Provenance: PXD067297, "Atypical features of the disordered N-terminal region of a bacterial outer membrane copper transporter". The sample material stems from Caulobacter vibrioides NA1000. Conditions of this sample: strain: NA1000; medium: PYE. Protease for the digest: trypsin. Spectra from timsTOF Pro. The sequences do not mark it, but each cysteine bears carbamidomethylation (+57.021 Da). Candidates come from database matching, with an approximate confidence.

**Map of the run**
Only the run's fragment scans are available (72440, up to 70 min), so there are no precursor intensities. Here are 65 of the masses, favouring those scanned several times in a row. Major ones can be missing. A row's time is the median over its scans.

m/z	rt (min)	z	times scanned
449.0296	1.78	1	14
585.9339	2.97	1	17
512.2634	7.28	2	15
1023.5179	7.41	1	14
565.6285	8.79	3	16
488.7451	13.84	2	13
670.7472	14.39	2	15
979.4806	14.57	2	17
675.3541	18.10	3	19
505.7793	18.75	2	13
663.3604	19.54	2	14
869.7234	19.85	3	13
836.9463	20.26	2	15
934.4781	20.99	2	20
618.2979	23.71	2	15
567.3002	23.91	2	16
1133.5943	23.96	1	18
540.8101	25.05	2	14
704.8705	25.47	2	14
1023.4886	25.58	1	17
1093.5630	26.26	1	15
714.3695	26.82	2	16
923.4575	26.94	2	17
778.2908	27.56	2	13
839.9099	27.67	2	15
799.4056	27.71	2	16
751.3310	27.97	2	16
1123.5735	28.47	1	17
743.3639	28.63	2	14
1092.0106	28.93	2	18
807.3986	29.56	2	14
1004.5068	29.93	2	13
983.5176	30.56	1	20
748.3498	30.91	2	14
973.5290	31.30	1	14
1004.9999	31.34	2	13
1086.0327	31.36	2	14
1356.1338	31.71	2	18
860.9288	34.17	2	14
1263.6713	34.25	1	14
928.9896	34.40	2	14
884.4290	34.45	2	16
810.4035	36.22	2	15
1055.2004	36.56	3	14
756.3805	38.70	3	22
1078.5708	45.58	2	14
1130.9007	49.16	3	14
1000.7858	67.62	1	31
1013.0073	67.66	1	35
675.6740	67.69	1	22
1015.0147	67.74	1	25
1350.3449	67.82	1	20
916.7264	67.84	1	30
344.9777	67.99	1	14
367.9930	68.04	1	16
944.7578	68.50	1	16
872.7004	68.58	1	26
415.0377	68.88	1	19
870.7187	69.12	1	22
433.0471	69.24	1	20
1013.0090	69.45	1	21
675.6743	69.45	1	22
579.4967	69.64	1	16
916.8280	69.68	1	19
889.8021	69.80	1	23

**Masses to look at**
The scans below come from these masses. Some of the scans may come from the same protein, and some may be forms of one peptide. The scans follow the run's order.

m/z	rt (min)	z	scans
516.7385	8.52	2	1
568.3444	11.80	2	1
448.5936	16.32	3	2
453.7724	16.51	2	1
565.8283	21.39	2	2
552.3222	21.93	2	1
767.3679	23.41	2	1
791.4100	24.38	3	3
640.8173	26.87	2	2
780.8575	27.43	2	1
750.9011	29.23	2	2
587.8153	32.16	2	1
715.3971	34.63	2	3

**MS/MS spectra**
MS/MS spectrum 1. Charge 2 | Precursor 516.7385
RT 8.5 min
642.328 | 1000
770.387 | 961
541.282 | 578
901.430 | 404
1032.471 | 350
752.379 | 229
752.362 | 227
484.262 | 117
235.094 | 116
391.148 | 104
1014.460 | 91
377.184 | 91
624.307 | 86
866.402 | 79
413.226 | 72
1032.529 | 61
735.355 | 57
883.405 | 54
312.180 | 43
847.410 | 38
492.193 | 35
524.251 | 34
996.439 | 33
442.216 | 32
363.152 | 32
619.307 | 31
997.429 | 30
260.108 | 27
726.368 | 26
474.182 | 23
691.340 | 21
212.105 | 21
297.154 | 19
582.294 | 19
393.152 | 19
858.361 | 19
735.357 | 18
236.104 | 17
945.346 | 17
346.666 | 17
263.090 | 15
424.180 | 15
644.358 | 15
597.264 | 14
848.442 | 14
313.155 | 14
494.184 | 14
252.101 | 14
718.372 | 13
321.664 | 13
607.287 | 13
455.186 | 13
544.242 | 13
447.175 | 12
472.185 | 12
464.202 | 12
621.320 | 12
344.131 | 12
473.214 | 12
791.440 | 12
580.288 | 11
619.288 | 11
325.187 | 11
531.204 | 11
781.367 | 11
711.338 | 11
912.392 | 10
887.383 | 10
Ion assignments: [(642.328, "y6"), (770.387, "y7"), (541.282, "y5"), (901.430, "y8"), (1032.471, "precursor"), (752.379, "y7-H2O"), (484.262, "y4"), (235.094, "a2"), (391.148, "b3"), (377.184, "y7-NH3++"), (413.226, "y3"), (883.405, "y8-H2O"), (312.180, "y2"), (492.193, "b4"), (524.251, "y5-NH3"), (442.216, "y8-H2O++"), (363.152, "a3"), (260.108, "internal-MQ"), (474.182, "b4-H2O"), (858.361, "b8"), (263.090, "b2"), (313.155, "y6-NH3++"), (321.664, "y6++"), (464.202, "a4"), (531.204, "b5-H2O")]
ID: MMQTGATHR
P(correct): 0.99
From: Elongation factor 4 (lepA, B8H2Z7)

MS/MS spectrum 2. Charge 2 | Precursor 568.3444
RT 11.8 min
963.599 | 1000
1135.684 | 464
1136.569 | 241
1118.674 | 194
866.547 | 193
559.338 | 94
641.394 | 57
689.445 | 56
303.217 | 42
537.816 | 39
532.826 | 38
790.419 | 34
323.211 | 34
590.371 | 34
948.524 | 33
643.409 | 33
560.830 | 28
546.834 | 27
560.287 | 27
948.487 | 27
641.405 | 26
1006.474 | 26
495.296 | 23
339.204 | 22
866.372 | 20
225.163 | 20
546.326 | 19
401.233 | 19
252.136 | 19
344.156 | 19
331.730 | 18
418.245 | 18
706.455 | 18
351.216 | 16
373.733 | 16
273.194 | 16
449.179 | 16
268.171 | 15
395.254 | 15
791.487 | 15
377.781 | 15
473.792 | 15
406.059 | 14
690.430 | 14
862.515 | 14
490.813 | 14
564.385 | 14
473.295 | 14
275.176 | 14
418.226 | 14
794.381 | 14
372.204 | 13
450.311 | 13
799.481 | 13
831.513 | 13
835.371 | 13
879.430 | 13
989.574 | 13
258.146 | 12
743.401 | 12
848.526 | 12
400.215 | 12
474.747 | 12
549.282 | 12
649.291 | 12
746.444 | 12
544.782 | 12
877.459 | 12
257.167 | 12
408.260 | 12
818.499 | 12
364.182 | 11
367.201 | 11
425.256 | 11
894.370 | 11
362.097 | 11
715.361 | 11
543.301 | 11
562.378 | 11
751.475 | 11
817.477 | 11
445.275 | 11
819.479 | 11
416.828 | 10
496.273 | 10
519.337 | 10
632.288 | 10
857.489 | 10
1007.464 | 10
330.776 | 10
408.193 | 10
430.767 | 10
Ion assignments: [(963.599, "y9"), (1135.684, "precursor"), (866.547, "y8"), (559.338, "precursor-H2O++"), (641.394, "y6"), (532.826, "y10++"), (495.296, "b5"), (339.204, "a4"), (252.136, "b3-H2O"), (473.792, "y9-NH3++"), (275.176, "y2"), (989.574, "b10"), (258.146, "y2-NH3"), (367.201, "b4"), (425.256, "y8-NH3++"), (445.275, "y4")]
ID: ATPPKPVAVQK
P(correct): 0.99
From: Aminopeptidase (CCNA_02933, A0A0H3CBT6)

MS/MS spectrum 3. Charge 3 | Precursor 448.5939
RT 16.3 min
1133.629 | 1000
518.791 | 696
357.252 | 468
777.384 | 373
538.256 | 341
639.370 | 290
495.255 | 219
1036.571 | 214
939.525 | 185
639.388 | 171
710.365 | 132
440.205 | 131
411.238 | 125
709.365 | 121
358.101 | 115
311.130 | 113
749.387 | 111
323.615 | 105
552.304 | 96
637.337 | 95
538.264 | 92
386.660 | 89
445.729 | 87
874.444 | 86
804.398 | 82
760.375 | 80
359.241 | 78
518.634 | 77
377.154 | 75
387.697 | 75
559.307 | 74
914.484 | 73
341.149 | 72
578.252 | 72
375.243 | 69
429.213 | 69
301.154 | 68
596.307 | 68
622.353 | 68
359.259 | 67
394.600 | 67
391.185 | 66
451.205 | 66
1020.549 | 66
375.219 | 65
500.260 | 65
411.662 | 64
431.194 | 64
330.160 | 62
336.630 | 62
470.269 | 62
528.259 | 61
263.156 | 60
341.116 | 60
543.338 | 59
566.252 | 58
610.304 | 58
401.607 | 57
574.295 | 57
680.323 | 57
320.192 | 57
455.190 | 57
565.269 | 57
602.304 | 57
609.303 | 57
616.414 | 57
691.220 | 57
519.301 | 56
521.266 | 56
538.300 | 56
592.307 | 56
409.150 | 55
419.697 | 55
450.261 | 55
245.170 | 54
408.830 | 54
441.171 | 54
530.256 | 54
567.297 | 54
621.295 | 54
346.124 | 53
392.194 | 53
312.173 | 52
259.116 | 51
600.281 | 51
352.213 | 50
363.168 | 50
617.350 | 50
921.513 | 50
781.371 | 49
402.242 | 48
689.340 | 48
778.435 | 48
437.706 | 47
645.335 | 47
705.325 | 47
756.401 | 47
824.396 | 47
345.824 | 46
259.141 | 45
Ion assignments: [(1133.629, "y11"), (518.791, "y10++"), (357.252, "y3"), (495.255, "internal-PPKGD"), (1036.571, "y10"), (939.525, "y9"), (639.388, "y6"), (622.353, "y6-NH3"), (470.269, "y9++"), (263.156, "y5-NH3++"), (320.192, "y6++"), (592.307, "internal-PPPKGD"), (921.513, "y9-H2O")]
ID: LPPPKGDPNAPLK
P(correct): 0.90
From: Elongation factor 4 (lepA, B8H2Z7)

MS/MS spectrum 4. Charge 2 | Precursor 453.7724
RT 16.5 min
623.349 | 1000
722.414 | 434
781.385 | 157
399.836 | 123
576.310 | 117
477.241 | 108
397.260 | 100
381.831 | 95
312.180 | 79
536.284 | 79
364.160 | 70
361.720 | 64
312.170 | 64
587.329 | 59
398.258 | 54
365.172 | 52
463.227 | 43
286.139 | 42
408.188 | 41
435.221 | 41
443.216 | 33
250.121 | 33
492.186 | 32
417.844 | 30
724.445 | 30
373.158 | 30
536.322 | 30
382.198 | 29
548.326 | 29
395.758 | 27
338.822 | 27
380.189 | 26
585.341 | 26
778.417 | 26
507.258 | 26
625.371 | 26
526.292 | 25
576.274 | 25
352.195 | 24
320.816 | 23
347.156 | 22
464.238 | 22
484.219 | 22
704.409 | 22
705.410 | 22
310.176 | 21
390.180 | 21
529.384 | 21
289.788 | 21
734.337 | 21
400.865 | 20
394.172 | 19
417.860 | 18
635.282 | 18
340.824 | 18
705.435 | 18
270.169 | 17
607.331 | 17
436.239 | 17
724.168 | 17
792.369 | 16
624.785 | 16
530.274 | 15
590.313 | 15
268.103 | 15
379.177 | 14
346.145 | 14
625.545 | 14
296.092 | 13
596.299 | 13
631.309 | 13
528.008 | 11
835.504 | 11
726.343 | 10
Ion assignments: [(623.349, "y5"), (722.414, "y6"), (397.260, "y3"), (312.180, "y5++"), (364.160, "internal-PEH"), (361.720, "y6++"), (463.227, "internal-VPEH"), (526.292, "y4"), (704.409, "y6-H2O"), (835.504, "y7")]
ID: AIVPEHIK
P(correct): 0.98
From: M61 glycyl aminopeptidase (CCNA_02622, A0A0H3CCL1)

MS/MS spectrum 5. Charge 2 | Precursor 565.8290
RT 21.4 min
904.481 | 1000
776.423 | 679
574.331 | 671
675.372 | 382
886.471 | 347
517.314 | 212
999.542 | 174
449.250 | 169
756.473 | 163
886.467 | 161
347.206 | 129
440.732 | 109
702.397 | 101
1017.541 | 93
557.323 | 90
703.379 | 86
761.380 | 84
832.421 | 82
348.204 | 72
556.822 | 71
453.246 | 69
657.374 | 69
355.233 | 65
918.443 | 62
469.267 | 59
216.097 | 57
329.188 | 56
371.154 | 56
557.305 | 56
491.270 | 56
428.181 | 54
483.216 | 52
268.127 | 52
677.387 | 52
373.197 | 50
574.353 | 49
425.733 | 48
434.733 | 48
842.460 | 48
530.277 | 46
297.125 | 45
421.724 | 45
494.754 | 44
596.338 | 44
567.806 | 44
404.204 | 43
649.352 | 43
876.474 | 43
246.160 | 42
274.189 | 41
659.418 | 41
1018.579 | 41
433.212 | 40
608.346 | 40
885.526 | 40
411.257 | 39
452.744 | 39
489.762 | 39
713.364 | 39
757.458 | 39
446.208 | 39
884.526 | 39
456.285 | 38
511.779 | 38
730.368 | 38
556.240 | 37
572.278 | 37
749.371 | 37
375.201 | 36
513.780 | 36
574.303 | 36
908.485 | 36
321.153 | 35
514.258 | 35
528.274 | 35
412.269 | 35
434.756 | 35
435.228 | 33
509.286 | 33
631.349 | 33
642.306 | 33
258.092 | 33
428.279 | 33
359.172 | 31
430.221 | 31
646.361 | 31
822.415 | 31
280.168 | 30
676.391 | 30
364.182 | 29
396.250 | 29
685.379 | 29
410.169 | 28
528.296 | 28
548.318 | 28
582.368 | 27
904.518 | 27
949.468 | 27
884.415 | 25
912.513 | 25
Ion assignments: [(904.481, "y9"), (776.423, "y8"), (574.331, "y6"), (675.372, "y7"), (886.471, "y9-H2O"), (517.314, "y5"), (999.542, "y10-H2O"), (347.206, "y3"), (557.323, "b5"), (556.822, "precursor-H2O++"), (657.374, "y7-H2O"), (355.233, "b3"), (216.097, "internal-TGG"), (329.188, "y3-H2O"), (557.305, "y6-NH3"), (596.338, "b6-H2O"), (246.160, "y2"), (452.744, "y9++"), (456.285, "b4"), (509.286, "y10++")]
ID: LIQTTGGLTAR
P(correct): 0.99
From: Elongation factor 4 (lepA, B8H2Z7)

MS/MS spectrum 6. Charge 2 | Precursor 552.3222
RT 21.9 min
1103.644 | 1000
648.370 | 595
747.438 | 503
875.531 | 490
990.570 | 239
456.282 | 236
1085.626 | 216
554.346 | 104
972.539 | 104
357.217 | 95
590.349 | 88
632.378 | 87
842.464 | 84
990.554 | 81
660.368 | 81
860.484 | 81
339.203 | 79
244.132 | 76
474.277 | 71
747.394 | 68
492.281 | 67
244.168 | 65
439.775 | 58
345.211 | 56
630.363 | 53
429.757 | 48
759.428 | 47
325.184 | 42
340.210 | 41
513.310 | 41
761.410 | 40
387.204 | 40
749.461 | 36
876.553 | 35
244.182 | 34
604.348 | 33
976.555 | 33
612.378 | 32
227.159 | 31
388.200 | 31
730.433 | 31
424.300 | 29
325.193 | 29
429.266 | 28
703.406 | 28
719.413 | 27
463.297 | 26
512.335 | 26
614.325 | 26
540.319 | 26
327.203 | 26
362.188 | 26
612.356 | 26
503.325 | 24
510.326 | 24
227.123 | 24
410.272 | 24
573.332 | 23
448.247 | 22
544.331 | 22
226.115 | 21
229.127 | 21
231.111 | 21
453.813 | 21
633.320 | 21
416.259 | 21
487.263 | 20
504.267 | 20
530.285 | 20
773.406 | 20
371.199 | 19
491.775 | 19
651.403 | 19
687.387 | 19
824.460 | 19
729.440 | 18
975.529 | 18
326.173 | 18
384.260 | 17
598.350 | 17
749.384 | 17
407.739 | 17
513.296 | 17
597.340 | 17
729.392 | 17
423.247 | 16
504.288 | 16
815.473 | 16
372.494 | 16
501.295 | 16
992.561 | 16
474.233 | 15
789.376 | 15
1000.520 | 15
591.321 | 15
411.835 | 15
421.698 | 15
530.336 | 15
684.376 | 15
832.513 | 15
Ion assignments: [(1103.644, "precursor"), (648.370, "y6"), (747.438, "y7"), (875.531, "y8"), (456.282, "b4"), (972.539, "y9-H2O"), (357.217, "b3"), (842.464, "b8-H2O"), (990.554, "y9"), (860.484, "b8"), (339.203, "b3-H2O"), (474.277, "y4-H2O"), (492.281, "y4"), (244.168, "y2"), (345.211, "y3"), (630.363, "y6-H2O"), (429.757, "y8-NH3++"), (759.428, "b7"), (513.310, "b5"), (612.378, "b6"), (429.266, "y8-H2O++"), (327.203, "y3-H2O"), (573.332, "y5-H2O"), (487.263, "y9-NH3++"), (729.440, "y7-H2O"), (384.260, "internal-KVGV")]
ID: IDKVGVFTPK
P(correct): 0.99
From: Elongation factor 4 (lepA, B8H2Z7)

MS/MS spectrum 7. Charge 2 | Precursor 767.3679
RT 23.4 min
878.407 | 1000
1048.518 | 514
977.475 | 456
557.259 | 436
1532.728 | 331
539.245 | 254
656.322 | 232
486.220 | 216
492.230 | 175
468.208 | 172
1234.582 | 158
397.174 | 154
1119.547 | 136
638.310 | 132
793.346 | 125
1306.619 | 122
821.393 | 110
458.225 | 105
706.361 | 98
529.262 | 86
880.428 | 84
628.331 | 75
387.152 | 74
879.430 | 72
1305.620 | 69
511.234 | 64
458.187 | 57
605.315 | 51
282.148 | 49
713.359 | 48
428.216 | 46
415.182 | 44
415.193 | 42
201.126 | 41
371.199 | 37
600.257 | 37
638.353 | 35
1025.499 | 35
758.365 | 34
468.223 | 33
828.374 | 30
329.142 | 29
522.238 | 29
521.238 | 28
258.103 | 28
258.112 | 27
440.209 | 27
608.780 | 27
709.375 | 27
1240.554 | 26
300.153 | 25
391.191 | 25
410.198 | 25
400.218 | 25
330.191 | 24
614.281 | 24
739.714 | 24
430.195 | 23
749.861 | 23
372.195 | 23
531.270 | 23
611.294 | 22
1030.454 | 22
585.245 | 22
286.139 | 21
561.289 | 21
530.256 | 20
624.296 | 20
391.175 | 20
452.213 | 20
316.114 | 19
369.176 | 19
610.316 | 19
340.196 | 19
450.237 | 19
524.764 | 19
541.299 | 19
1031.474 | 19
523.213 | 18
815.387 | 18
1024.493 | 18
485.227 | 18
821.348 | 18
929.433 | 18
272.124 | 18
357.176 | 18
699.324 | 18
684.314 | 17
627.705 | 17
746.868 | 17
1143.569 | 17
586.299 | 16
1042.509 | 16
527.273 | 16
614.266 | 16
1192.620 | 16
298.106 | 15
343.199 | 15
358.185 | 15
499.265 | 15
Ion assignments: [(878.407, "y8"), (1048.518, "y10"), (977.475, "y9"), (557.259, "b6"), (539.245, "b6-H2O"), (656.322, "b7"), (486.220, "b5"), (492.230, "y4"), (468.208, "b5-H2O"), (1234.582, "y12"), (397.174, "b4-H2O"), (1119.547, "y11"), (638.310, "b7-H2O"), (821.393, "y7"), (458.225, "a5"), (706.361, "y6"), (529.262, "a6"), (628.331, "a7"), (1305.620, "y13"), (605.315, "y5"), (282.148, "b3-H2O"), (713.359, "b8"), (415.182, "b4"), (201.126, "a2"), (758.365, "precursor-H2O++"), (828.374, "b9"), (608.780, "y12-H2O++"), (1240.554, "b13-H2O"), (300.153, "b3"), (286.139, "internal-VAD"), (391.175, "y3"), (524.764, "y10++"), (1031.474, "y10-NH3"), (1024.493, "b11-H2O"), (929.433, "b10"), (272.124, "internal-VGD"), (357.176, "internal-VADA"), (1143.569, "b12"), (1042.509, "b11")]
ID: EVADAAVGDTITDEK
P(correct): 0.99
From: Elongation factor 4 (lepA, B8H2Z7)

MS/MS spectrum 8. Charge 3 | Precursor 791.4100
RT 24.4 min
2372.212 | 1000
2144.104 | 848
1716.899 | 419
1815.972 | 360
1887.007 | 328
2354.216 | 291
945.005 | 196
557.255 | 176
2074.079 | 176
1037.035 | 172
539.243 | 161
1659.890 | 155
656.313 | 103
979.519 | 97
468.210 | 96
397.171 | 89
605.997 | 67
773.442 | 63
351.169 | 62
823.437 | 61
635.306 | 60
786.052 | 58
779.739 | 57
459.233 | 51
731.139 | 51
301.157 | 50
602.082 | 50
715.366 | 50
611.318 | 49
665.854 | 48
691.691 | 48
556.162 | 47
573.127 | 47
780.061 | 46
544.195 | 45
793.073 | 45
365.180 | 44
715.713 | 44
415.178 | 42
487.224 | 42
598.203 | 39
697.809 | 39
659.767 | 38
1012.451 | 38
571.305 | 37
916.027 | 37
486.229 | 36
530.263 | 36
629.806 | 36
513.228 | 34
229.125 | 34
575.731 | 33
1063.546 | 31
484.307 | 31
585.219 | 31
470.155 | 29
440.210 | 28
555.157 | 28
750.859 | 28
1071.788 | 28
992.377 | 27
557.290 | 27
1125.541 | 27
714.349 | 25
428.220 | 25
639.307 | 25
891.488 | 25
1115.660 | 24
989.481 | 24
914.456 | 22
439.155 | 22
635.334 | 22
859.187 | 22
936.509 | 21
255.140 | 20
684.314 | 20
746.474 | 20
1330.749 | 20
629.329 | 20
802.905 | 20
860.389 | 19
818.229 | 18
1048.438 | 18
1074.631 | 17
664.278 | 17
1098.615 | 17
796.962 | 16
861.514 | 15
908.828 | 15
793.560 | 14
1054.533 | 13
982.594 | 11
Compared with scan 7, this peptide measures about 838.49 Da heavier. Recurring here: scan 7's b4, b5, b6 and b7. Moved by the same mass: scan 7's y7 to 1659.890 (y15 here), y8 to 1716.899 (y16 here), y9 to 1815.972 (y17 here), y10 to 1887.007 (y18 here), y13 to 2144.104 (y21 here).
Ion assignments: [(2372.212, "precursor"), (2144.104, "y21"), (1716.899, "y16"), (1815.972, "y17"), (1887.007, "y18"), (557.255, "b6"), (1037.035, "y20++"), (539.243, "b6-H2O"), (1659.890, "y15"), (656.313, "b7"), (979.519, "y19++"), (468.210, "b5-H2O"), (397.171, "b4-H2O"), (665.854, "y12++"), (691.691, "y20+++"), (415.178, "b4"), (486.229, "b5"), (1063.546, "y21-H2O++"), (484.307, "y9-H2O++"), (1125.541, "b12-H2O")]
ID: EVADAAVGDTITDEKKPTAEALK
P(correct): 0.90
From: Elongation factor 4 (lepA, B8H2Z7)

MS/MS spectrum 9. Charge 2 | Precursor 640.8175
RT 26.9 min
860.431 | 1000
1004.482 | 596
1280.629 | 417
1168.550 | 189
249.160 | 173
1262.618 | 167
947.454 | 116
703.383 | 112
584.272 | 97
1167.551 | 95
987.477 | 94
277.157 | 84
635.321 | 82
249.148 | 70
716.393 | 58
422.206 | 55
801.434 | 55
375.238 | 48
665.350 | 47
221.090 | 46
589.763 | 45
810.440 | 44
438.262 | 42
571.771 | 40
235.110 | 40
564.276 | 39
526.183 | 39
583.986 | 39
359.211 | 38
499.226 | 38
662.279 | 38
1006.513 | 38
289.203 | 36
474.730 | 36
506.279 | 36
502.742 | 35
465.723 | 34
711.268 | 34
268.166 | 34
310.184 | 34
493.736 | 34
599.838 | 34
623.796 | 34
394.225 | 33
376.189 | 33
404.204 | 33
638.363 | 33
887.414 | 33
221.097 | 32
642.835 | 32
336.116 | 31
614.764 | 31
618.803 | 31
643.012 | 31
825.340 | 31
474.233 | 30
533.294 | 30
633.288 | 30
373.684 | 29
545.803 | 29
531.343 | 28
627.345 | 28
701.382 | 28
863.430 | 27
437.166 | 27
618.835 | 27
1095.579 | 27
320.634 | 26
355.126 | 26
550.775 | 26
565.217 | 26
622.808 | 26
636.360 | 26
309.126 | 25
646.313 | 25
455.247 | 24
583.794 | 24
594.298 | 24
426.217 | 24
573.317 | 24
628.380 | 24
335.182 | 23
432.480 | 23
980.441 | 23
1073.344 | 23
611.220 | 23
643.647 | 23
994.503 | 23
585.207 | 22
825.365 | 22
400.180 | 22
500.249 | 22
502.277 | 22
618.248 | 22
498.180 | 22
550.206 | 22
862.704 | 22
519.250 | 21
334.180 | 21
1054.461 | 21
Ion assignments: [(860.431, "y7"), (1004.482, "y9"), (1280.629, "precursor"), (249.160, "a2"), (947.454, "y8"), (584.272, "y10++"), (1167.551, "y10"), (277.157, "b2"), (635.321, "y5"), (422.206, "y7-NH3++"), (375.238, "y3"), (506.279, "y4"), (502.742, "y9++"), (465.723, "y8-NH3++"), (493.736, "y9-H2O++"), (474.233, "y8++"), (373.684, "y6-NH3++"), (646.313, "b6"), (500.249, "b5-H2O"), (334.180, "b3")]
ID: LYGSPQEMSLR
P(correct): 0.99
From: M61 glycyl aminopeptidase (CCNA_02622, A0A0H3CCL1)

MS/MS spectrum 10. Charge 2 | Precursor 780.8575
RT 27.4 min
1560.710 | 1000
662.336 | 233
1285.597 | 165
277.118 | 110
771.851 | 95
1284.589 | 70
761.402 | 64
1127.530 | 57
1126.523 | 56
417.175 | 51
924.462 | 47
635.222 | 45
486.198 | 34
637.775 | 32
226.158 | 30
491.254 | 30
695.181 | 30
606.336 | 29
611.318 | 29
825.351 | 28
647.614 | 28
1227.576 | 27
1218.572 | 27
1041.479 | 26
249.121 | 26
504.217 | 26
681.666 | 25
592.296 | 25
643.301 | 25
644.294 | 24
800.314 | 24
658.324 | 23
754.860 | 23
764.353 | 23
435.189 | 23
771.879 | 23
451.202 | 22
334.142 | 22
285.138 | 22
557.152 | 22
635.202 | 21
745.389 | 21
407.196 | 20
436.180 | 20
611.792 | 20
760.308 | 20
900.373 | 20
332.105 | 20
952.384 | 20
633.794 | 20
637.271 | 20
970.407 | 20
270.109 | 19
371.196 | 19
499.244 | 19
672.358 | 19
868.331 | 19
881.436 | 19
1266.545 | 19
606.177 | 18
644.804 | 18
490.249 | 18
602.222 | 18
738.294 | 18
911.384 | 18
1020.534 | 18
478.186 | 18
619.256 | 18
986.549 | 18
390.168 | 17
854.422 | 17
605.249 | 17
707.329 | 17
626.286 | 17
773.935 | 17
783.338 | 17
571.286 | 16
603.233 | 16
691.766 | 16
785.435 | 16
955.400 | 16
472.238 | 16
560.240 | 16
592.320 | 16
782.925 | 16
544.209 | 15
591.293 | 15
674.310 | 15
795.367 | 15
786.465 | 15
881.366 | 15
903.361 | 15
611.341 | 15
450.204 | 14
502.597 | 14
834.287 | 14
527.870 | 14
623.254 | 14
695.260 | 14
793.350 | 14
Ion assignments: [(1560.710, "precursor"), (662.336, "y6"), (277.118, "b2"), (771.851, "precursor-H2O++"), (1284.589, "y12"), (761.402, "y7"), (1127.530, "y10 iso1"), (1126.523, "y10"), (417.175, "b4-H2O"), (924.462, "y8"), (1227.576, "y11"), (249.121, "a2"), (504.217, "b5-H2O"), (800.314, "b7"), (435.189, "b4"), (334.142, "b3"), (633.794, "y12-H2O++"), (970.407, "b9"), (490.249, "y4"), (707.329, "y13++"), (472.238, "y4-H2O"), (591.293, "y5"), (881.366, "b8-H2O")]
ID: FEGTSDYVATDDLK
P(correct): 0.99
From: ATP-dependent protease subunit (CCNA_01522, A0A0H3C7K1)

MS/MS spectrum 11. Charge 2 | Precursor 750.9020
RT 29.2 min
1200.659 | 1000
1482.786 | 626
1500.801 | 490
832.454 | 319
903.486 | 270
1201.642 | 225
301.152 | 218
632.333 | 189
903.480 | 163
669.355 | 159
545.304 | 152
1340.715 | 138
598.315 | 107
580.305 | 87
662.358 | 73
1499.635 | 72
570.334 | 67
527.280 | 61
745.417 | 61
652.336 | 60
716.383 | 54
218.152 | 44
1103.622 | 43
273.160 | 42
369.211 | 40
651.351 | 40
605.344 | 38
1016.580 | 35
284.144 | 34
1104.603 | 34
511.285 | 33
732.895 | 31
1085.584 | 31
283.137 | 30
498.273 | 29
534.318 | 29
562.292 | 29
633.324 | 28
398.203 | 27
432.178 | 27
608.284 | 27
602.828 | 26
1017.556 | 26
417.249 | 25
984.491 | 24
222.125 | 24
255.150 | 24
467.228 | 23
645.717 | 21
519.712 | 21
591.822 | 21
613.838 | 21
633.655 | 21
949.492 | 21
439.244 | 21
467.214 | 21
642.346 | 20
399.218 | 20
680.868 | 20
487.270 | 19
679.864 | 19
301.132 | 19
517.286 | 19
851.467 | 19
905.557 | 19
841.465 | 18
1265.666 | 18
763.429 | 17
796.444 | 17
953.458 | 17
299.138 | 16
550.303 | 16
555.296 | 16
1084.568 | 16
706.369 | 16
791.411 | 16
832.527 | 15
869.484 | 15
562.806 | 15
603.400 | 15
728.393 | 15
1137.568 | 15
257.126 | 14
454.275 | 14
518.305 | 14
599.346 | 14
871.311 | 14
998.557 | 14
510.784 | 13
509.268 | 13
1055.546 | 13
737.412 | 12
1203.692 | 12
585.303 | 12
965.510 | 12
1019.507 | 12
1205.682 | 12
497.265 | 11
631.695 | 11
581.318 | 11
Ion assignments: [(1200.659, "y13"), (1500.801, "precursor"), (832.454, "y9"), (903.486, "y10"), (301.152, "b4"), (632.333, "y7"), (669.355, "b8"), (545.304, "y6"), (1340.715, "y15-H2O"), (598.315, "b7"), (580.305, "b7-H2O"), (745.417, "y8"), (218.152, "y2"), (1103.622, "y12"), (369.211, "internal-PSLA"), (651.351, "y14++"), (1016.580, "y11"), (1085.584, "y12-H2O"), (283.137, "b4-H2O"), (398.203, "b5"), (417.249, "y5"), (467.228, "b6-H2O"), (591.822, "y13-H2O++"), (642.346, "y14-H2O++"), (679.864, "y15++"), (851.467, "b10-H2O"), (1265.666, "b15-H2O"), (1084.568, "b12"), (706.369, "y16-H2O++"), (869.484, "b10"), (728.393, "y8-NH3"), (1137.568, "b13-H2O"), (257.126, "internal-QAG"), (998.557, "y11-H2O")]
ID: AAGTPSLASLSQAGAAK
P(correct): 0.99
From: Aminopeptidase (CCNA_02933, A0A0H3CBT6)

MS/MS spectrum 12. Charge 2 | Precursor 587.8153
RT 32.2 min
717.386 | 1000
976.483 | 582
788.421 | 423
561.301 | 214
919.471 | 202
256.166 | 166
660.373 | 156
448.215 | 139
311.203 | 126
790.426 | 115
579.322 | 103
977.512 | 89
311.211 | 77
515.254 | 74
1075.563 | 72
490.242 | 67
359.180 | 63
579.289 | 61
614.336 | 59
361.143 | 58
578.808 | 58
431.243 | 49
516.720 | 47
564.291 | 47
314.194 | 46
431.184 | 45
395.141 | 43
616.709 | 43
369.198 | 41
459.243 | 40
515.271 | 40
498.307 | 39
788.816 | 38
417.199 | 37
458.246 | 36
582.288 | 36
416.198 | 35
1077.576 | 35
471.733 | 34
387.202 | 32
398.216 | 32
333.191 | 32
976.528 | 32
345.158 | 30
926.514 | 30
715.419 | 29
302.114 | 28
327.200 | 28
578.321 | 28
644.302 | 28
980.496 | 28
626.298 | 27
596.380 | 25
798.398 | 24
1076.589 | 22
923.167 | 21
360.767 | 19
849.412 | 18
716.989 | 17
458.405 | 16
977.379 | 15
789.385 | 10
Ion assignments: -
ID: unassigned

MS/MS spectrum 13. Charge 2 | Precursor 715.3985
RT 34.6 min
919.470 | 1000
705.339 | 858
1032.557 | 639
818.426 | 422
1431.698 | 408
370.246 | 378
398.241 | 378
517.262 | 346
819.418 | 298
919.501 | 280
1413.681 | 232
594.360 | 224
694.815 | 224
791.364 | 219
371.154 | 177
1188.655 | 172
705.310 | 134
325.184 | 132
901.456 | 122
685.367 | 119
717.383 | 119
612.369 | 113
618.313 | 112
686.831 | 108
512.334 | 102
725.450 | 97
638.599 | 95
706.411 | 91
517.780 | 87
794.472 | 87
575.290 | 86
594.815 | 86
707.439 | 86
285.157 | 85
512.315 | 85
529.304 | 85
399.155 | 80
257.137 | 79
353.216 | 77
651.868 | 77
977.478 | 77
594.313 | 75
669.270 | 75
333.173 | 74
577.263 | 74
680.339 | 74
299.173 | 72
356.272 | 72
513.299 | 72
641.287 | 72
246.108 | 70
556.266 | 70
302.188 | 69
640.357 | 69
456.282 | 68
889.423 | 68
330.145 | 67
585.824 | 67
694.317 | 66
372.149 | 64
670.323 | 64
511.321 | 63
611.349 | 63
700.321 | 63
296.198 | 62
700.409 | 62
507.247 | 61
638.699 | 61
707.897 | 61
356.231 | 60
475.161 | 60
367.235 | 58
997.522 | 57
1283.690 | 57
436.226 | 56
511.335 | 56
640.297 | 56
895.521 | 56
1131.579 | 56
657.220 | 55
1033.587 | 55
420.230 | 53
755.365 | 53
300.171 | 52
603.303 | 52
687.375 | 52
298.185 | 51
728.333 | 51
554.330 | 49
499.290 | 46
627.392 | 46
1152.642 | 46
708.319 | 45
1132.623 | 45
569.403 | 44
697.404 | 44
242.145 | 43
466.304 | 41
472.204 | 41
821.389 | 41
Ion assignments: [(919.470, "y9"), (705.339, "y7"), (1032.557, "y10"), (818.426, "y8"), (370.246, "a5"), (398.241, "b5"), (517.262, "y5"), (594.360, "b7-H2O"), (371.154, "internal-PSGE"), (1188.655, "y12"), (901.456, "y9-H2O"), (612.369, "b7"), (618.313, "y6"), (725.450, "b8"), (794.472, "b9-H2O"), (707.439, "b8-H2O"), (333.173, "y3"), (299.173, "b4"), (585.824, "y12-H2O++"), (511.321, "b6"), (1283.690, "b14"), (895.521, "b10-H2O")]
ID: GAIGVITLSTPSGEK
P(correct): 0.99
From: Aminopeptidase (CCNA_02933, A0A0H3CBT6)

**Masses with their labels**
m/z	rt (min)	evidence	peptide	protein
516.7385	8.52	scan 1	MMQTGATHR	lepA
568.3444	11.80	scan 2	ATPPKPVAVQK	Aminopeptidase (A0A0H3CBT6)
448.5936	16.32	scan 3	LPPPKGDPNAPLK	lepA
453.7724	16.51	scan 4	AIVPEHIK	M61 glycyl aminopeptidase (A0A0H3CCL1)
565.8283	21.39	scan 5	LIQTTGGLTAR	lepA
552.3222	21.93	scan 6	IDKVGVFTPK	lepA
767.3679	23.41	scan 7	EVADAAVGDTITDEK	lepA
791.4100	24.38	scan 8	EVADAAVGDTITDEKKPTAEALK	lepA
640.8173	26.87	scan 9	LYGSPQEMSLR	M61 glycyl aminopeptidase (A0A0H3CCL1)
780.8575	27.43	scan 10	FEGTSDYVATDDLK	ATP-dependent protease subunit (A0A0H3C7K1)
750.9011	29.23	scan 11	AAGTPSLASLSQAGAAK	Aminopeptidase (A0A0H3CBT6)
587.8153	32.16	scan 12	unlabelled	-
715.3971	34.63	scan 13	GAIGVITLSTPSGEK	Aminopeptidase (A0A0H3CBT6)

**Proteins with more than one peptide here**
- Scans 1, 3, 5, 6, 7 and 8: 6 peptides of Elongation factor 4 (lepA, B8H2Z7). These scans cover residues 29-39, 185-197, 230-248 and 269-291 of its 602 residues.
- Scans 2, 11 and 13: 3 peptides of Aminopeptidase (CCNA_02933, A0A0H3CBT6). These scans cover residues 24-34, 214-228 and 257-273 of its 571 residues.
- Scans 4 and 9: 2 peptides of M61 glycyl aminopeptidase (CCNA_02622, A0A0H3CCL1). These scans cover residues 236-243 and 372-382 of its 618 residues.